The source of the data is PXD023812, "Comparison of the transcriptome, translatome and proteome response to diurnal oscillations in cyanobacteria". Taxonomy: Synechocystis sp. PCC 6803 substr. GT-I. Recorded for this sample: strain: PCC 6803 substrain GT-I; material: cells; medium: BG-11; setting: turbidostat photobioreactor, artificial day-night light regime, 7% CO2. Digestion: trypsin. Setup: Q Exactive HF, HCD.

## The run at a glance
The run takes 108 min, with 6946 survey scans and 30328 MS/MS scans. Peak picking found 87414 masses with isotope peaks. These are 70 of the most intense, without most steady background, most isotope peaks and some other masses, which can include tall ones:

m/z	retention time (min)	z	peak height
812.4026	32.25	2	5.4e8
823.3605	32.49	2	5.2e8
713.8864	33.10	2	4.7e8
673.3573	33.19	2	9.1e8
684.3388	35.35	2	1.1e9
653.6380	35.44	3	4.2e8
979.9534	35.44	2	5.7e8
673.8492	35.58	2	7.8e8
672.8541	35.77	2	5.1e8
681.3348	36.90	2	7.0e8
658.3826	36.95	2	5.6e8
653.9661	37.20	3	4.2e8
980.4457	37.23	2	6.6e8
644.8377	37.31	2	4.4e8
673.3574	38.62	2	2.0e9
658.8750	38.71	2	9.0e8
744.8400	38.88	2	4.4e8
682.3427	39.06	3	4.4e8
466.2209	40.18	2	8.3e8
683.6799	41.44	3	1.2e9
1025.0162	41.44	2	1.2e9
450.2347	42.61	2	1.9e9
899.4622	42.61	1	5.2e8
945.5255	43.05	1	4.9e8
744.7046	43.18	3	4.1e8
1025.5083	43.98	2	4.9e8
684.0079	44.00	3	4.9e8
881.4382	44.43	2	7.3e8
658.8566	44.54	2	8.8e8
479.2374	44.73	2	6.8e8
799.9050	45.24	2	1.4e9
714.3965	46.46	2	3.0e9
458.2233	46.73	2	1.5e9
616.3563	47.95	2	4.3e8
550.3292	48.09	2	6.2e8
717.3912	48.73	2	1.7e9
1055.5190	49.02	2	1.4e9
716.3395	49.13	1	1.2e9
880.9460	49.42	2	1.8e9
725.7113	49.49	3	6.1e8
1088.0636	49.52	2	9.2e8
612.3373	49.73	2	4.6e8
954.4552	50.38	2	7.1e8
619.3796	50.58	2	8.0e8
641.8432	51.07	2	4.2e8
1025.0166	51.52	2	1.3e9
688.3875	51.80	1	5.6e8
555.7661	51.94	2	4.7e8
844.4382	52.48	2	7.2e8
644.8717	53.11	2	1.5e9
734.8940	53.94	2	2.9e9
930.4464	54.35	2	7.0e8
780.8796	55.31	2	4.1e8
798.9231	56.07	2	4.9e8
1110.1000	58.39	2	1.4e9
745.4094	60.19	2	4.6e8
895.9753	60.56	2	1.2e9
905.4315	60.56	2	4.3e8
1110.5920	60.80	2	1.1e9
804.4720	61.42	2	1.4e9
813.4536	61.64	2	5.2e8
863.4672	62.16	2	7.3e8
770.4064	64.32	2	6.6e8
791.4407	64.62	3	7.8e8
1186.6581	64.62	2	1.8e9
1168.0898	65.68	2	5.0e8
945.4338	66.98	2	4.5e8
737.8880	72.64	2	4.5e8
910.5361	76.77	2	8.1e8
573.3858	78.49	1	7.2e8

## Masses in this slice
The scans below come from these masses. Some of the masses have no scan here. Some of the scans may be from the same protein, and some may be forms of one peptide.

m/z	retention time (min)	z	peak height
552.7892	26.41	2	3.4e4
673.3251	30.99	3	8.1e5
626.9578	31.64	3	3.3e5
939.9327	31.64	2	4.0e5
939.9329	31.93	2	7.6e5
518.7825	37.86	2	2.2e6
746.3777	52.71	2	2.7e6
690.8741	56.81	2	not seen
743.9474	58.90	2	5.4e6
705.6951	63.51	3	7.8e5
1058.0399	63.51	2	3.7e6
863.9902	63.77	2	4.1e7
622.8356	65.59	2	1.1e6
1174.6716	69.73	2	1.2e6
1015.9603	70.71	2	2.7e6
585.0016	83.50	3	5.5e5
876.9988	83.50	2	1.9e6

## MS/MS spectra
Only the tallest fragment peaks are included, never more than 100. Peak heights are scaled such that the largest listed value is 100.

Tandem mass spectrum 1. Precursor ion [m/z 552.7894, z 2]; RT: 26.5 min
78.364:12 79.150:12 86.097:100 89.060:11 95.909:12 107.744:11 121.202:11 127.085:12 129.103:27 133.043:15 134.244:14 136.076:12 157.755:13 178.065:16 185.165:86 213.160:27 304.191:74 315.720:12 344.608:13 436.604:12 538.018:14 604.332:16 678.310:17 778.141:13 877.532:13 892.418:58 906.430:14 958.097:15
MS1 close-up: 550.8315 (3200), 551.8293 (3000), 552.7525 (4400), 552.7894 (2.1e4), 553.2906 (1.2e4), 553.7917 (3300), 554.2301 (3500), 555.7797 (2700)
Peptide matches:
  LVC[Carbamidomethyl]QALSEGK - about even
Protein: Slr1576 protein (slr1576, P74609), if the peptide is right
Ions assigned:
| m/z | ion |
|---|---|
| 604.332 | y6 |
| 892.418 | y8 +C[Carbamidomethyl]Q |
| 213.160 | b2 +LV |
| 129.103 | y1-H2O |
| 185.165 | a2 |
| 86.097 | immonium L/I |
| 133.043 | immonium C(cam) |

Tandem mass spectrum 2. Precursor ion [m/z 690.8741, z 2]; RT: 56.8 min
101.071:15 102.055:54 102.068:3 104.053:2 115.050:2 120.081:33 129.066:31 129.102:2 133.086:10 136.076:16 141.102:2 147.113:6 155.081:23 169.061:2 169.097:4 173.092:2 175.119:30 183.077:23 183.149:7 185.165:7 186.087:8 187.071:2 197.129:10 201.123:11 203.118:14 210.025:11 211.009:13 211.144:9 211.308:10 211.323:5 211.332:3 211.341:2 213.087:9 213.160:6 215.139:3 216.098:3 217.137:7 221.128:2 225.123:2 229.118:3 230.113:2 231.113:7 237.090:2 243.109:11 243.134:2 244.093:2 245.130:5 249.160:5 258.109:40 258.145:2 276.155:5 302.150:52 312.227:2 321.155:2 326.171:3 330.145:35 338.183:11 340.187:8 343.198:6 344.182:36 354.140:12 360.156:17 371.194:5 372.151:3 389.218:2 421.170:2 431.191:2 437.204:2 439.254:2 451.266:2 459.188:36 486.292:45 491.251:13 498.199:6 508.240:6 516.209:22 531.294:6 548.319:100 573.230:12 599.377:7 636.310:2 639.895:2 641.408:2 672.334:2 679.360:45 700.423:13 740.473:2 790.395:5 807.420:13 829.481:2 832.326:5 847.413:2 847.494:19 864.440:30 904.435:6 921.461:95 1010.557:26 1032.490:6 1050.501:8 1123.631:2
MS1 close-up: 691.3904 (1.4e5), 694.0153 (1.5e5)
Peptide matches:
  GAEIYFTLPLEK - almost certain
Protein: histidine kinase (sll1229, P74014)
Ions assigned:
| m/z | ion |
|---|---|
| 147.113 | y1 +K |
| 276.155 | y2 +E |
| 486.292 | y4 +PL |
| 599.377 | y5 +L |
| 700.423 | y6 +T |
| 847.494 | y7 +F |
| 1010.557 | y8 +Y |
| 1123.631 | y9 +I |
| 129.066 | b2 +GA |
| 258.109 | b3 +E |
| 371.194 | b4 +I |
| 129.102 | y1-H2O |
| 258.145 | y2-H2O |
| 829.481 | y7-H2O |
| 101.071 | a2 |
| 230.113 | a3 |
| 343.198 | a4 |
| 340.187 | int(PLE) |
| 102.055 | immonium E |
| 120.081 | immonium F |
| 136.076 | immonium Y |

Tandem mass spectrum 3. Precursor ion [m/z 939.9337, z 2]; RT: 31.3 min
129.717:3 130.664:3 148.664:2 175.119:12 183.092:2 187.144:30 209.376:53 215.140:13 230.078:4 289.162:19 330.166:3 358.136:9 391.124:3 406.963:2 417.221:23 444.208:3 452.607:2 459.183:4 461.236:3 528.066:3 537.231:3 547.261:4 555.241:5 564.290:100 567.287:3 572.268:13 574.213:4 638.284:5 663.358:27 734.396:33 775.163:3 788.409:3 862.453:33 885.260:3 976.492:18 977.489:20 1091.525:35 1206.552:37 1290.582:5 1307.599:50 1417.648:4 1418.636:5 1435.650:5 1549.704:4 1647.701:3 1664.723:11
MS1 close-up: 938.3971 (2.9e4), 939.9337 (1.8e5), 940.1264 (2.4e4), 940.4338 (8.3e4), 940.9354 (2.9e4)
Peptide matches:
  TLN[Deamidated]NQTDN[Deamidated]NQAVFQNR - about even
  TLN[Deamidated]NQTDNN[Deamidated]QAVFQNR - about even
Protein: Slr1841 protein (slr1841, P73409)
Ions assigned for the leading candidate:
| m/z | ion |
|---|---|
| 175.119 | y1 +R |
| 289.162 | y2 +N |
| 417.221 | y3 +Q |
| 564.290 | y4 +F |
| 663.358 | y5 +V |
| 734.396 | y6 +A |
| 862.453 | y7 +Q |
| 976.492 | y8 +N |
| 1091.525 | y9 +N[Deamidated] |
| 1206.552 | y10 +D |
| 1307.599 | y11 +T |
| 1435.650 | y12 +Q |
| 1549.704 | y13 +N |
| 1664.723 | y14 +N[Deamidated] |
| 215.140 | b2 +TL |
| 330.166 | b3 +N[Deamidated] |
| 444.208 | b4 +N |
| 572.268 | b5 +Q |
| 547.261 | y4-NH3 |
| 1290.582 | y11-NH3 |
| 1417.648 | y12-H2O |
| 1418.636 | y12-NH3 |
| 1647.701 | y14-NH3 |
| 555.241 | b5-NH3 |
| 187.144 | a2 |
| 230.078 | int(N[Deamidated]N) |
| 358.136 | int(N[Deamidated]NQ) |
| 459.183 | int(N[Deamidated]NQT) |
| 977.489 | y8+i |

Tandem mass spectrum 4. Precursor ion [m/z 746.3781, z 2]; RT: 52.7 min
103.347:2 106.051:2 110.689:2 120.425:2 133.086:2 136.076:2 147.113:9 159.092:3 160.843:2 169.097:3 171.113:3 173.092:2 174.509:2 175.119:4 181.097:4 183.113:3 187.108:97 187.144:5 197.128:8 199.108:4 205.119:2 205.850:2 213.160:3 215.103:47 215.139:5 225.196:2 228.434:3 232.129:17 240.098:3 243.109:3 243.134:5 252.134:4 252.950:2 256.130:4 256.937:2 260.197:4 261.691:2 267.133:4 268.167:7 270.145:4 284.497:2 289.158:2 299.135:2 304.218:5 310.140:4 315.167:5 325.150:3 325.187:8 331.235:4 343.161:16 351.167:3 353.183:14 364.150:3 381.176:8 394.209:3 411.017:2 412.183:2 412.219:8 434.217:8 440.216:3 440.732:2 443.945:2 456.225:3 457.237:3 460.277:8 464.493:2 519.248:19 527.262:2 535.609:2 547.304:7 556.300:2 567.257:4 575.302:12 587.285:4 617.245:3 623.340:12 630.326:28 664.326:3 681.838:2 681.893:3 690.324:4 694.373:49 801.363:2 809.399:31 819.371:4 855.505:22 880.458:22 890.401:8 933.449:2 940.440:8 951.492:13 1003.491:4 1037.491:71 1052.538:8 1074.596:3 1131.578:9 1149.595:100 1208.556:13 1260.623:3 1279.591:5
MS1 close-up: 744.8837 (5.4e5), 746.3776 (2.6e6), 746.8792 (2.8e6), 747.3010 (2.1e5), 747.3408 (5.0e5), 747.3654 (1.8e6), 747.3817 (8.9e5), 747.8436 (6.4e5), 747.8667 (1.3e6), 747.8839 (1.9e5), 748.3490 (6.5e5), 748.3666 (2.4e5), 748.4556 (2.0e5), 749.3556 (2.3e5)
Peptide matches:
  DVQPTAWAYEALK - almost certain
Protein: Slr1841 protein (slr1841, P73409)
Ions assigned:
| m/z | ion |
|---|---|
| 147.113 | y1 +K |
| 260.197 | y2 +L |
| 331.235 | y3 +A |
| 460.277 | y4 +E |
| 623.340 | y5 +Y |
| 694.373 | y6 +A |
| 880.458 | y7 +W |
| 440.732 | y7²⁺ |
| 951.492 | y8 +A |
| 1052.538 | y9 +T |
| 1149.595 | y10 +P |
| 575.302 | y10²⁺ |
| 215.103 | b2 +DV |
| 343.161 | b3 +Q |
| 440.216 | b4 +P |
| 1131.578 | y10-H2O |
| 1260.623 | y11-NH3 |
| 630.326 | y11-H2O²⁺ |
| 325.150 | b3-H2O |
| 187.108 | a2 |
| 315.167 | a3 |
| 412.219 | a4 |
| 171.113 | int(PT-CO) |
| 173.092 | int(TA) |
| 181.097 | int(PT-H2O) |
| 199.108 | int(PT) |
| 252.134 | int(PTA-H2O) |
| 270.145 | int(PTA) |
| 325.187 | int(VQP) |
| 364.150 | int(AYE) |
| 456.225 | int(PTAW) |
| 527.262 | int(PTAWA) |
| 690.324 | int(PTAWAY) |
| 136.076 | immonium Y |
| 159.092 | immonium W |

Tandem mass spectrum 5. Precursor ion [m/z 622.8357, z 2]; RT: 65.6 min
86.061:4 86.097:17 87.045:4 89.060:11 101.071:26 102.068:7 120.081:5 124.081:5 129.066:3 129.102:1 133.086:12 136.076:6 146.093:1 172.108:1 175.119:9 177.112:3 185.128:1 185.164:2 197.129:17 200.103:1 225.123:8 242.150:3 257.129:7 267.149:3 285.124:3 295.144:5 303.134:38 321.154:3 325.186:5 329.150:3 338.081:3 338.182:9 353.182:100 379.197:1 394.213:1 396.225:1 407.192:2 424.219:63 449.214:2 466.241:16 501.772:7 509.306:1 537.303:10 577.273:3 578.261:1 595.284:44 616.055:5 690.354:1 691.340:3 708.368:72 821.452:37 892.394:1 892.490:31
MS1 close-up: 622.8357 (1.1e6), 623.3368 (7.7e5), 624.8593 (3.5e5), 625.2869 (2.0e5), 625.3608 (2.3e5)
Peptide matches:
  [Gln->pyro-Glu]-QIQALLEQYR - almost certain
Protein: Slr0731 protein (slr0731, P72675)
Ions assigned:
| m/z | ion |
|---|---|
| 175.119 | y1 +R |
| 338.182 | y2 +Y |
| 466.241 | y3 +Q |
| 595.284 | y4 +E |
| 708.368 | y5 +L |
| 821.452 | y6 +L |
| 892.490 | y7 +A |
| 225.123 | b2 +[Gln->pyro-Glu]-QI |
| 353.182 | b3 +Q |
| 424.219 | b4 +A |
| 537.303 | b5 +L |
| 321.154 | y2-NH3 |
| 449.214 | y3-NH3 |
| 577.273 | y4-H2O |
| 578.261 | y4-NH3 |
| 690.354 | y5-H2O |
| 691.340 | y5-NH3 |
| 501.772 | y8-H2O²⁺ |
| 407.192 | b4-NH3 |
| 197.129 | a2 |
| 325.186 | a3 |
| 396.225 | a4 |
| 509.306 | a5 |
| 172.108 | int(QA-CO) |
| 185.128 | int(AL) |
| 200.103 | int(QA) |
| 242.150 | int(IQ) |
| 86.097 | immonium L/I |
| 101.071 | immonium Q |
| 136.076 | immonium Y |

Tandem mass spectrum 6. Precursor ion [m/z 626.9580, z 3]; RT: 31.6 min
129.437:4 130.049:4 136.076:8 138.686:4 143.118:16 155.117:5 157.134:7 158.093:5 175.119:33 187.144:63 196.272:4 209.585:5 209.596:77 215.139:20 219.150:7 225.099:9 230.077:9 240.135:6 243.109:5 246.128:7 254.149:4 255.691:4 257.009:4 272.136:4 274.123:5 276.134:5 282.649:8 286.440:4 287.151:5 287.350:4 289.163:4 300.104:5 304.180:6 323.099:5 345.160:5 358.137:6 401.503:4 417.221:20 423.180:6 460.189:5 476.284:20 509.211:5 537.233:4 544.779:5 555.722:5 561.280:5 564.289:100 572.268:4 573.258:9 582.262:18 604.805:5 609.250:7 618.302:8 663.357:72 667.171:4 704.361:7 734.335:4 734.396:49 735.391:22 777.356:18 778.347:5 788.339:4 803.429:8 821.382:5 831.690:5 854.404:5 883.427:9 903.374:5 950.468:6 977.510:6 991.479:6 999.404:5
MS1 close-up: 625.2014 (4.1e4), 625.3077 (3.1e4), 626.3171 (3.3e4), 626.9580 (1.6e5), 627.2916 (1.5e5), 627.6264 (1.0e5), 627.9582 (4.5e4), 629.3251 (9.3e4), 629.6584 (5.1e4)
Peptide matches:
  TLNN[Deamidated]QTDN[Deamidated]NQAVFQNR - less likely
  TLN[Deamidated]NQTDN[Deamidated]NQAVFQNR - less likely
  TLNN[Deamidated]QTDNN[Deamidated]QAVFQNR - less likely
  TLN[Deamidated]NQTDNN[Deamidated]QAVFQNR - less likely
Protein: Slr1841 protein (slr1841, P73409)
Ions assigned for the leading candidate:
| m/z | ion |
|---|---|
| 175.119 | y1 +R |
| 289.163 | y2 +N |
| 417.221 | y3 +Q |
| 564.289 | y4 +F |
| 282.649 | y4²⁺ |
| 663.357 | y5 +V |
| 734.396 | y6 +A |
| 215.139 | b2 +TL |
| 572.268 | b5 +NN[Deamidated]Q |
| 788.339 | b7 +TD |
| 903.374 | b8 +N[Deamidated] |
| 158.093 | y1-NH3 |
| 272.136 | y2-NH3 |
| 999.404 | b9-H2O |
| 187.144 | a2 |
| 230.077 | int(NN[Deamidated]) |
| 243.109 | int(NQ) |
| 276.134 | int(FQ) |
| 358.137 | int(NN[Deamidated]Q) |

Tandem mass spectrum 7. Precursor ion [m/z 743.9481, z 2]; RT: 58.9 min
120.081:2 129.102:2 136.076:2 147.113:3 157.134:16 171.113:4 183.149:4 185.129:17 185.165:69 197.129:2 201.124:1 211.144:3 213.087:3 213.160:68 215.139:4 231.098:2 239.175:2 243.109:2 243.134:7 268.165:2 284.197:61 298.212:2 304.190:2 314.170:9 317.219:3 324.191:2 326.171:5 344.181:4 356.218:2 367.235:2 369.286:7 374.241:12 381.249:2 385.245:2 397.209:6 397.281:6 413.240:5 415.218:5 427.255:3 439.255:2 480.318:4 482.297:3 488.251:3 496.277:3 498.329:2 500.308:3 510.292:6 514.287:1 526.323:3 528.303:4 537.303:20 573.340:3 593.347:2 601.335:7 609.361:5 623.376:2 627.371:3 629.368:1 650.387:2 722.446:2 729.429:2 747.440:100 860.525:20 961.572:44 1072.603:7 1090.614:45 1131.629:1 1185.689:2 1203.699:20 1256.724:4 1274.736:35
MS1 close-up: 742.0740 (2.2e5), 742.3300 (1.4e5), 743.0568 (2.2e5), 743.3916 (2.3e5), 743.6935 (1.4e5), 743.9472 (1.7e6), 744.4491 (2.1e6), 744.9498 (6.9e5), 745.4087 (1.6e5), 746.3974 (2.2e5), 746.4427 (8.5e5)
Peptide matches:
  LVALETLPIYGGLK - almost certain
Protein: Sll1138 protein (sll1138, P73470)
Ions assigned:
| m/z | ion |
|---|---|
| 147.113 | y1 +K |
| 317.219 | y3 +GL |
| 374.241 | y4 +G |
| 537.303 | y5 +Y |
| 650.387 | y6 +I |
| 747.440 | y7 +P |
| 860.525 | y8 +L |
| 961.572 | y9 +T |
| 1090.614 | y10 +E |
| 1203.699 | y11 +L |
| 1274.736 | y12 +A |
| 213.160 | b2 +LV |
| 284.197 | b3 +A |
| 397.281 | b4 +L |
| 526.323 | b5 +E |
| 627.371 | b6 +T |
| 129.102 | y1-H2O |
| 1072.603 | y10-H2O |
| 1185.689 | y11-H2O |
| 593.347 | y11-H2O²⁺ |
| 1256.724 | y12-H2O |
| 609.361 | b6-H2O |
| 722.446 | b7-H2O |
| 185.165 | a2 |
| 369.286 | a4 |
| 498.329 | a5 |
| 157.134 | int(AL-CO) |
| 171.113 | int(VA) |
| 183.149 | int(LP-CO) |
| 185.129 | int(AL) |
| 197.129 | int(TL-H2O) |
| 211.144 | int(LP) |
| 213.087 | int(ET-H2O) |
| 215.139 | int(TL) |
| 231.098 | int(ET) |
| 243.134 | int(LE) |
| 314.170 | int(ALE) |
| 326.171 | int(LET-H2O) |
| 344.181 | int(LET) |
| 413.240 | int(VALE) |
| 415.218 | int(ALET) |
| 488.251 | int(PIYGG) |
| 601.335 | int(PIYGGL) |
| 136.076 | immonium Y |

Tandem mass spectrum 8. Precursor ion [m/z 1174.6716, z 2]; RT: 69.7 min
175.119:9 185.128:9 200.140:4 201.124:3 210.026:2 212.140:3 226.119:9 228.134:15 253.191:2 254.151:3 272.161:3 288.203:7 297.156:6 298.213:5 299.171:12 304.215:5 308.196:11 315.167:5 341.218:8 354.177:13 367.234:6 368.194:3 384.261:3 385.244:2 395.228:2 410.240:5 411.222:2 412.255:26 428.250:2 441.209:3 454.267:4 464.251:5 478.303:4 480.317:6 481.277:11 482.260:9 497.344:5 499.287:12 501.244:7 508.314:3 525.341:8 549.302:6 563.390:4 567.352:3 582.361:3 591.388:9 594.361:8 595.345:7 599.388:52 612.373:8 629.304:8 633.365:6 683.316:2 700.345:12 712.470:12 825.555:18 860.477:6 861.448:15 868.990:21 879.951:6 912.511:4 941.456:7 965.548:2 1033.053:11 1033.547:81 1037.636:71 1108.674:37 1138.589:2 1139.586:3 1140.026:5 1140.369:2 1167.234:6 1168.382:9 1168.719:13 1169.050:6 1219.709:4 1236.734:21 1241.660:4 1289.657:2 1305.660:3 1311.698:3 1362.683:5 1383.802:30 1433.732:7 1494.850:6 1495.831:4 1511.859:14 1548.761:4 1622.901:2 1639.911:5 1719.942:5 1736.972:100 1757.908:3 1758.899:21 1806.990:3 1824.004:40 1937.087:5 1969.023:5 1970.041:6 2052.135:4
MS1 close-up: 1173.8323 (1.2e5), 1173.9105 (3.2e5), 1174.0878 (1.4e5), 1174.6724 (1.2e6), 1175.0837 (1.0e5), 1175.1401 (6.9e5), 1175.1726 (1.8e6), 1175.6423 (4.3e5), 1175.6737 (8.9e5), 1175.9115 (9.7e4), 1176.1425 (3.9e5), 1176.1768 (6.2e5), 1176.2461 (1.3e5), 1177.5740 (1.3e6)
Peptide matches:
  IAINLSPQQFQAPDLLPTILR - almost certain
Protein: Uncharacterized protein sll1895 (sll1895, P74101)
Ions assigned:
| m/z | ion |
|---|---|
| 175.119 | y1 +R |
| 288.203 | y2 +L |
| 599.388 | y5 +PTI |
| 712.470 | y6 +L |
| 825.555 | y7 +L |
| 1037.636 | y9 +PD |
| 1108.674 | y10 +A |
| 1236.734 | y11 +Q |
| 1383.802 | y12 +F |
| 1511.859 | y13 +Q |
| 1639.911 | y14 +Q |
| 1736.972 | y15 +P |
| 868.990 | y15²⁺ |
| 1824.004 | y16 +S |
| 912.511 | y16²⁺ |
| 1937.087 | y17 +L |
| 185.128 | b2 +IA |
| 298.213 | b3 +I |
| 412.255 | b4 +N |
| 525.341 | b5 +L |
| 612.373 | b6 +S |
| 965.548 | b9 +PQQ |
| 1311.698 | b12 +FQA |
| 384.261 | y3-NH3 |
| 582.361 | y5-NH3 |
| 1219.709 | y11-NH3 |
| 1622.901 | y14-NH3 |
| 1719.942 | y15-NH3 |
| 860.477 | y15-NH3²⁺ |
| 1806.990 | y16-NH3 |
| 395.228 | b4-NH3 |
| 508.314 | b5-NH3 |
| 594.361 | b6-H2O |
| 595.345 | b6-NH3 |
| 497.344 | a5 |
| 200.140 | int(IN-CO) |
| 201.124 | int(LS) |
| 226.119 | int(PQ) |
| 228.134 | int(IN) |
| 297.156 | int(QAP) |
| 299.171 | int(AIN) |
| 315.167 | int(NLS) |
| 341.218 | int(INL) |
| 354.177 | int(PQQ) |
| 428.250 | int(INLS) |
| 441.209 | int(SPQQ) |
| 501.244 | int(PQQF) |
| 629.304 | int(PQQFQ) |
| 700.345 | int(PQQFQA) |

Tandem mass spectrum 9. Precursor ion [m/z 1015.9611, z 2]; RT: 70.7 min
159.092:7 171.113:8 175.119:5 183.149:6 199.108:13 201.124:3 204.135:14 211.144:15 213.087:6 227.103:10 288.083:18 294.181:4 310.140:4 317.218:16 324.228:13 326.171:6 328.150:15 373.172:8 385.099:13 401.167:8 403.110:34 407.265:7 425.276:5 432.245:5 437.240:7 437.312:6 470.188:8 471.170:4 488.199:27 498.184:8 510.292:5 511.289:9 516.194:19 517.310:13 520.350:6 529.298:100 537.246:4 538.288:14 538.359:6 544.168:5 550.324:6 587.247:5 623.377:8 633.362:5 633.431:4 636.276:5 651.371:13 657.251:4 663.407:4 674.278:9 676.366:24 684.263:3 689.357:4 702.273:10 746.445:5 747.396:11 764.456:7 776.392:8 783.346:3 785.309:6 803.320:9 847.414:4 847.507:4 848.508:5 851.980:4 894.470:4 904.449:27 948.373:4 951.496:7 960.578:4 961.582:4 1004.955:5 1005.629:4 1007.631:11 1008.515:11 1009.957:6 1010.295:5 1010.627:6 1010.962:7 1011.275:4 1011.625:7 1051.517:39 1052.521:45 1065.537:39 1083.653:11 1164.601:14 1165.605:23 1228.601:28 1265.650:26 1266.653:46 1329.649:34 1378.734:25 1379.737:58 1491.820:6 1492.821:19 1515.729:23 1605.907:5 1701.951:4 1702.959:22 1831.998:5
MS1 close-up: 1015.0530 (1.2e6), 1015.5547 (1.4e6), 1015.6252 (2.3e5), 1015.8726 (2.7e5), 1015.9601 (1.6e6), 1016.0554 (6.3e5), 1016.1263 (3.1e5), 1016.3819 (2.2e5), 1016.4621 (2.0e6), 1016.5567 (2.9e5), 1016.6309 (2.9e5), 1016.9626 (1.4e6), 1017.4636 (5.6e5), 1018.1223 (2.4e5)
Peptide matches:
  DN[Deamidated]GDIWTYGGGFAFPDLGK - almost certain
Protein: Slr1841 protein (slr1841, P73409)
Ions assigned:
| m/z | ion |
|---|---|
| 204.135 | y2 +GK |
| 317.218 | y3 +L |
| 432.245 | y4 +D |
| 529.298 | y5 +P |
| 676.366 | y6 +F |
| 894.470 | y8 +FA |
| 951.496 | y9 +G |
| 1008.515 | y10 +G |
| 1065.537 | y11 +G |
| 1228.601 | y12 +Y |
| 1329.649 | y13 +T |
| 1515.729 | y14 +W |
| 288.083 | b3 +DN[Deamidated]G |
| 403.110 | b4 +D |
| 516.194 | b5 +I |
| 702.273 | b6 +W |
| 803.320 | b7 +T |
| 511.289 | y5-H2O |
| 385.099 | b4-H2O |
| 498.184 | b5-H2O |
| 684.263 | b6-H2O |
| 785.309 | b7-H2O |
| 948.373 | b8-H2O |
| 488.199 | a5 |
| 674.278 | a6 |
| 326.171 | int(PDL) |
| 401.167 | int(N[Deamidated]GDI) |
| 159.092 | immonium W |

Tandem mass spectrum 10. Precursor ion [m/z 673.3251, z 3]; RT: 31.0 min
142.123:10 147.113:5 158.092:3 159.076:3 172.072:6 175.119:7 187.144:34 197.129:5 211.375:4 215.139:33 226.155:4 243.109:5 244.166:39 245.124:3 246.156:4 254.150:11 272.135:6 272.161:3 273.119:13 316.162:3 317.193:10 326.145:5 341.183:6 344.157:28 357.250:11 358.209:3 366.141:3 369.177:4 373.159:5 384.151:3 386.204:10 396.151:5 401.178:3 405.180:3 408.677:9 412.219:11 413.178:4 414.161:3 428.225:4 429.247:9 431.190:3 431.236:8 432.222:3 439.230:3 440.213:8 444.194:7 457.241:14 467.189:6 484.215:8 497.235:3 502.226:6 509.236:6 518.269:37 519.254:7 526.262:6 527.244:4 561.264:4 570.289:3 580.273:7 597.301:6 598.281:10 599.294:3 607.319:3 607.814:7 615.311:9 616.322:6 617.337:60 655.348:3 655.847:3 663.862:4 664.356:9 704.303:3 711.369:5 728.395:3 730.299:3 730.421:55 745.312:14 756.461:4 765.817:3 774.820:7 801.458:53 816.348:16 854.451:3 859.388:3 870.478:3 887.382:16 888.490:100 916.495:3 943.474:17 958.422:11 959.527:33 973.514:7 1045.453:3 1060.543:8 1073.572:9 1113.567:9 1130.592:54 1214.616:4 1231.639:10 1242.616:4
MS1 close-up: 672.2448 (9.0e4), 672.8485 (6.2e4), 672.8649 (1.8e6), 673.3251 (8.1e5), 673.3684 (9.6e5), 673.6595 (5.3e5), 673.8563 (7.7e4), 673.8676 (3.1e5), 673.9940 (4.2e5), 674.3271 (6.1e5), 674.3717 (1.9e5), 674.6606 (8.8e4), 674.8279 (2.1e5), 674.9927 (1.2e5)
Peptide matches:
  RN[Deamidated]GVSDDAAASGC[Carbamidomethyl]SQAIIPK - almost certain
Protein: Slr0420 protein (slr0420, Q55747)
Ions assigned:
| m/z | ion |
|---|---|
| 147.113 | y1 +K |
| 244.166 | y2 +P |
| 357.250 | y3 +I |
| 756.461 | y7 |
| 916.495 | y8 +C[Carbamidomethyl] |
| 973.514 | y9 +G |
| 1060.543 | y10 +S |
| 272.135 | b2 +RN[Deamidated] |
| 428.225 | b4 +GV |
| 745.312 | b7 +SDD |
| 373.159 | b7²⁺ |
| 816.348 | b8 +A |
| 408.677 | b8²⁺ |
| 887.382 | b9 +A |
| 444.194 | b9²⁺ |
| 958.422 | b10 +A |
| 1045.453 | b11 +S |
| 774.820 | b16²⁺ |
| 226.155 | y2-H2O |
| 1113.567 | y11-H2O |
| 730.299 | b15-H2O²⁺ |
| 765.817 | b16-H2O²⁺ |
| 859.388 | a9 |

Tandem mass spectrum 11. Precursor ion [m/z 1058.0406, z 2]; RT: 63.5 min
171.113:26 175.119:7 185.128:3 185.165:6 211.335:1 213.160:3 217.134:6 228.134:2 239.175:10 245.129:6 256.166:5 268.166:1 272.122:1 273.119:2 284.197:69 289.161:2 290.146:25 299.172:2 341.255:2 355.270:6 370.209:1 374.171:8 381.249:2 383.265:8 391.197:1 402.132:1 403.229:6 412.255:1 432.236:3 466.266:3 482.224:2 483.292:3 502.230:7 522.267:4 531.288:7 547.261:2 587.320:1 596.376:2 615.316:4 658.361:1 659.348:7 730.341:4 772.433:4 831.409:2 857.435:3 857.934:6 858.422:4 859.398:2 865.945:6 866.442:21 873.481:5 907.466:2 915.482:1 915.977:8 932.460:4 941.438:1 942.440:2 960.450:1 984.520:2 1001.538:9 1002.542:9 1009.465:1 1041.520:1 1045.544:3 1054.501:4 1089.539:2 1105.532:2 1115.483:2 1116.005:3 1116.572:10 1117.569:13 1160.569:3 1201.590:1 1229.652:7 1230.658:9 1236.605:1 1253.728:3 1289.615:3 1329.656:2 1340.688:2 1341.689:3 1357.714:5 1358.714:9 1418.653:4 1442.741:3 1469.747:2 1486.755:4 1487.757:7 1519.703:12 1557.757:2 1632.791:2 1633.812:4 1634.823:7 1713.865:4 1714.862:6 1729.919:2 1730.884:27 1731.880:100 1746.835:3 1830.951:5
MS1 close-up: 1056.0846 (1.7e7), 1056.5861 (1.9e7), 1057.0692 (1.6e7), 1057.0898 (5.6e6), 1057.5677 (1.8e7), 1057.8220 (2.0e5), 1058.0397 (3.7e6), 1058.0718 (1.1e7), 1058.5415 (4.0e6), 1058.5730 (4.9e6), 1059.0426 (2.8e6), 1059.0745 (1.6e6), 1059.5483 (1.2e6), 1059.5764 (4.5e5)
Peptide matches:
  LAALNITEEDITNAVDWAR - highly likely
Protein: Ssl8028 protein (ssl8028, Q6ZE64)
Ions assigned:
| m/z | ion |
|---|---|
| 175.119 | y1 +R |
| 432.236 | y3 +WA |
| 547.261 | y4 +D |
| 831.409 | y7 +NAV |
| 932.460 | y8 +T |
| 1045.544 | y9 +I |
| 1160.569 | y10 +D |
| 1289.615 | y11 +E |
| 1418.653 | y12 +E |
| 1519.703 | y13 +T |
| 1632.791 | y14 +I |
| 1746.835 | y15 +N |
| 185.128 | b2 +LA |
| 256.166 | b3 +A |
| 483.292 | b5 +LN |
| 596.376 | b6 +I |
| 1469.747 | b14 |
| 466.266 | b5-NH3 |

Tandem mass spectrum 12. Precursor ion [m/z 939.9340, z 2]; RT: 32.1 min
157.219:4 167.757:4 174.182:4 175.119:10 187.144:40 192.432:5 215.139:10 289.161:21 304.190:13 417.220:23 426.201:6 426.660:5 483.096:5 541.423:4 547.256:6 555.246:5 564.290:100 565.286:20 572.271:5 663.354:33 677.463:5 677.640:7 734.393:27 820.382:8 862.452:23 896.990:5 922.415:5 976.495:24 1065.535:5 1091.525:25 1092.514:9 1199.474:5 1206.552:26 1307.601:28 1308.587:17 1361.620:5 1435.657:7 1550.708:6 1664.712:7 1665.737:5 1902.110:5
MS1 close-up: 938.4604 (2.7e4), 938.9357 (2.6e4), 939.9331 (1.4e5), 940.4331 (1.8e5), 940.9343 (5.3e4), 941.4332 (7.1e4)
Peptide matches:
  TLNN[Deamidated]QTDN[Deamidated]NQAVFQNR - about even
  TLN[Deamidated]NQTDN[Deamidated]NQAVFQNR - about even
Protein: Slr1841 protein (slr1841, P73409)
Ions assigned for the leading candidate:
| m/z | ion |
|---|---|
| 175.119 | y1 +R |
| 289.161 | y2 +N |
| 417.220 | y3 +Q |
| 564.290 | y4 +F |
| 663.354 | y5 +V |
| 734.393 | y6 +A |
| 862.452 | y7 +Q |
| 976.495 | y8 +N |
| 1091.525 | y9 +N[Deamidated] |
| 1206.552 | y10 +D |
| 1307.601 | y11 +T |
| 1435.657 | y12 +Q |
| 1664.712 | y14 +NN[Deamidated] |
| 215.139 | b2 +TL |
| 572.271 | b5 +NN[Deamidated]Q |
| 547.256 | y4-NH3 |
| 426.201 | b4-H2O |
| 555.246 | b5-NH3 |
| 1199.474 | b11-NH3 |
| 187.144 | a2 |

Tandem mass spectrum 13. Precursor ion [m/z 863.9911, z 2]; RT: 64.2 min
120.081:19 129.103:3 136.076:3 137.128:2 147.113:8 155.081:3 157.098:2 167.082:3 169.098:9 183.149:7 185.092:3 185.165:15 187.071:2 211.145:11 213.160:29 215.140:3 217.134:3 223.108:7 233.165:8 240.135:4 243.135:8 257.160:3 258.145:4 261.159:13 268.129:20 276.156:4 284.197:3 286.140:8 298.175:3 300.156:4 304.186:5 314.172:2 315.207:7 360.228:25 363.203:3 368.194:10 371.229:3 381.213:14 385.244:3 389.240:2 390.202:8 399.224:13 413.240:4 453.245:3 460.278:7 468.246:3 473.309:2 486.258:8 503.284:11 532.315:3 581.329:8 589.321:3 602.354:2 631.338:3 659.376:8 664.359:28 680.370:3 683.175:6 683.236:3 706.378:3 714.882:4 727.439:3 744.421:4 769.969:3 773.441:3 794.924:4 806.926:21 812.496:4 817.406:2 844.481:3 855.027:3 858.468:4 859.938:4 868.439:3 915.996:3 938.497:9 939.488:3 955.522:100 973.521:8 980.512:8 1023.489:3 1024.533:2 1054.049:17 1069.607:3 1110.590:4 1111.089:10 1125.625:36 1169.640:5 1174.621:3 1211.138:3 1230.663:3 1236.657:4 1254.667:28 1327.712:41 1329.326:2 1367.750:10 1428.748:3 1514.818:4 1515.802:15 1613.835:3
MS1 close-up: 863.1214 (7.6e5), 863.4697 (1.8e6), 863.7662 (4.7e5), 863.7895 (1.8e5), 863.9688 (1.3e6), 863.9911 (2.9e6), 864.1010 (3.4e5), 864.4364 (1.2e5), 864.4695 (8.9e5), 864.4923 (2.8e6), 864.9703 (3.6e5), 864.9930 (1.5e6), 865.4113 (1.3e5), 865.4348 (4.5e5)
Peptide matches:
  VLFLEGLPNLQNLEK - almost certain
Protein: Bacterioferritin BfrB (bfrB, P73287)
Ions assigned:
| m/z | ion |
|---|---|
| 147.113 | y1 +K |
| 276.156 | y2 +E |
| 389.240 | y3 +L |
| 503.284 | y4 +N |
| 631.338 | y5 +Q |
| 744.421 | y6 +L |
| 858.468 | y7 +N |
| 955.522 | y8 +P |
| 1125.625 | y10 +GL |
| 1254.667 | y11 +E |
| 1367.750 | y12 +L |
| 1514.818 | y13 +F |
| 213.160 | b2 +VL |
| 360.228 | b3 +F |
| 473.309 | b4 +L |
| 602.354 | b5 +E |
| 659.376 | b6 +G |
| 129.103 | y1-H2O |
| 258.145 | y2-H2O |
| 371.229 | y3-H2O |
| 486.258 | y4-NH3 |
| 938.497 | y8-NH3 |
| 1236.657 | y11-H2O |
| 185.165 | a2 |
| 183.149 | int(LP-CO) |
| 187.071 | int(EG) |
| 211.145 | int(LP) |
| 215.140 | int(LE-CO) |
| 233.165 | int(LF-CO) |
| 243.135 | int(LE) |
| 261.159 | int(LF) |
| 300.156 | int(LEG) |
| 390.202 | int(FLE) |
| 413.240 | int(LEGL) |
| 453.245 | int(PNLQ) |
| 680.370 | int(PNLQNL) |
| 120.081 | immonium F |

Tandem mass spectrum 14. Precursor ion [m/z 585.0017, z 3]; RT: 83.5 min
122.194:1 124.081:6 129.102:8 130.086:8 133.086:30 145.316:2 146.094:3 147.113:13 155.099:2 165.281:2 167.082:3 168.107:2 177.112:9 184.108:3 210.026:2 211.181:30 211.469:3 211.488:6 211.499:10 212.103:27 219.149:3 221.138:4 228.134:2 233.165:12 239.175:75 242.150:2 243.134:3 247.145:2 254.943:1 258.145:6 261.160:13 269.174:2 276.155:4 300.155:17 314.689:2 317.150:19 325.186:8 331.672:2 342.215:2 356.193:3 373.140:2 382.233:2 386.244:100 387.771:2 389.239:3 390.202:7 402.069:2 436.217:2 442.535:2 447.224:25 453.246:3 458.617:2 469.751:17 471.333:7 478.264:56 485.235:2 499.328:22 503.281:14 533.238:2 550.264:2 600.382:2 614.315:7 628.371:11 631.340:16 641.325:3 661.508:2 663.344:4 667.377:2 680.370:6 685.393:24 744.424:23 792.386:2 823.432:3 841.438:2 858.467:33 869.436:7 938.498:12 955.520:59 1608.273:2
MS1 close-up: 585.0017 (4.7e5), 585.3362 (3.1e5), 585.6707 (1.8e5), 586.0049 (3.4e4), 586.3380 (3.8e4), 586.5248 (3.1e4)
Relative to scan 13, this peptide measures about 26.02 Da heavier. Recurring here: scan 13's y1, y2, y3, y4, y5, y6, y7 and y8. Shifted by that mass: scan 13's b2 to 239.175, b3 to 386.244, b4 to 499.328, b5 to 628.371, b6 to 685.393.
Peptide matches:
  [Delta:H(2)C(2)]-VLFLEGLPNLQNLEK - highly likely
Protein: Bacterioferritin BfrB (bfrB, P73287)
Ions assigned:
| m/z | ion |
|---|---|
| 147.113 | y1 +K |
| 276.155 | y2 +E |
| 389.239 | y3 +L |
| 503.281 | y4 +N |
| 631.340 | y5 +Q |
| 744.424 | y6 +L |
| 858.467 | y7 +N |
| 955.520 | y8 +P |
| 478.264 | y8²⁺ |
| 239.175 | b2 +[Delta:H(2)C(2)]-VL |
| 386.244 | b3 +F |
| 499.328 | b4 +L |
| 628.371 | b5 +E |
| 685.393 | b6 +G |
| 129.102 | y1-H2O |
| 130.086 | y1-NH3 |
| 258.145 | y2-H2O |
| 614.315 | y5-NH3 |
| 841.438 | y7-NH3 |
| 938.498 | y8-NH3 |
| 469.751 | y8-NH3²⁺ |
| 667.377 | b6-H2O |
| 211.181 | a2 |
| 471.333 | a4 |
| 184.108 | int(PN-CO) |
| 212.103 | int(PN) |
| 228.134 | int(NL) |
| 233.165 | int(LF-CO) |
| 242.150 | int(LQ) |
| 243.134 | int(LE) |
| 261.160 | int(LF) |
| 300.155 | int(LEG) |
| 325.186 | int(LPN) |
| 356.193 | int(NLQ) |
| 390.202 | int(FLE) |
| 447.224 | int(FLEG) |
| 453.246 | int(PNLQ) |
| 485.235 | int(QNLE) |
| 680.370 | int(PNLQNL) |

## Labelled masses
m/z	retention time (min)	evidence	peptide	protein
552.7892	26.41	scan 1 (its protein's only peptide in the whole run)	LVC[Carbamidomethyl]QALSEGK (uncertain)	Slr1576 protein (P74609), if the peptide is right (rests on one peptide)
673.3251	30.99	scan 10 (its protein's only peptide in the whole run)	RN[Deamidated]GVSDDAAASGC[Carbamidomethyl]SQAIIPK	Slr0420 protein (Q55747) (rests on one peptide)
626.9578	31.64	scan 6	TLNN[Deamidated]QTDN[Deamidated]NQAVFQNR (site uncertain)	Slr1841 protein (P73409)
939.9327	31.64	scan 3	TLN[Deamidated]NQTDN[Deamidated]NQAVFQNR (site uncertain)	Slr1841 protein (P73409)
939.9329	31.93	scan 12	TLNN[Deamidated]QTDN[Deamidated]NQAVFQNR (site uncertain)	Slr1841 protein (P73409)
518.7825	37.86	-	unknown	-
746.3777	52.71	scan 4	DVQPTAWAYEALK	Slr1841 protein (P73409)
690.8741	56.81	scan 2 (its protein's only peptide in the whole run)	GAEIYFTLPLEK	histidine kinase (P74014) (rests on one peptide)
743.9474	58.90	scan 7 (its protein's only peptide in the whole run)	LVALETLPIYGGLK	Sll1138 protein (P73470) (rests on one peptide)
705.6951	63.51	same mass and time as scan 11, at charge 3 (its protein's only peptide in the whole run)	LAALNITEEDITNAVDWAR	Ssl8028 protein (Q6ZE64) (rests on one peptide)
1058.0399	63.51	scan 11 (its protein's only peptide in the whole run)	LAALNITEEDITNAVDWAR	Ssl8028 protein (Q6ZE64) (rests on one peptide)
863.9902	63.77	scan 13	VLFLEGLPNLQNLEK	bfrB
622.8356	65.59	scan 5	[Gln->pyro-Glu]-QIQALLEQYR	Slr0731 protein (P72675)
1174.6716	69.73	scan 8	IAINLSPQQFQAPDLLPTILR	sll1895
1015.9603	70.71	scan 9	DN[Deamidated]GDIWTYGGGFAFPDLGK	Slr1841 protein (P73409)
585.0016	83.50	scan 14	[Delta:H(2)C(2)]-VLFLEGLPNLQNLEK	bfrB
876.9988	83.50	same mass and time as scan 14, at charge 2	[Delta:H(2)C(2)]-VLFLEGLPNLQNLEK	bfrB

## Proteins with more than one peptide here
- Scans 3, 4, 6, 9 and 12: 3 peptides of Slr1841 protein (slr1841, P73409). These scans cover residues 64-76, 189-204 and 532-550 of its 630 residues.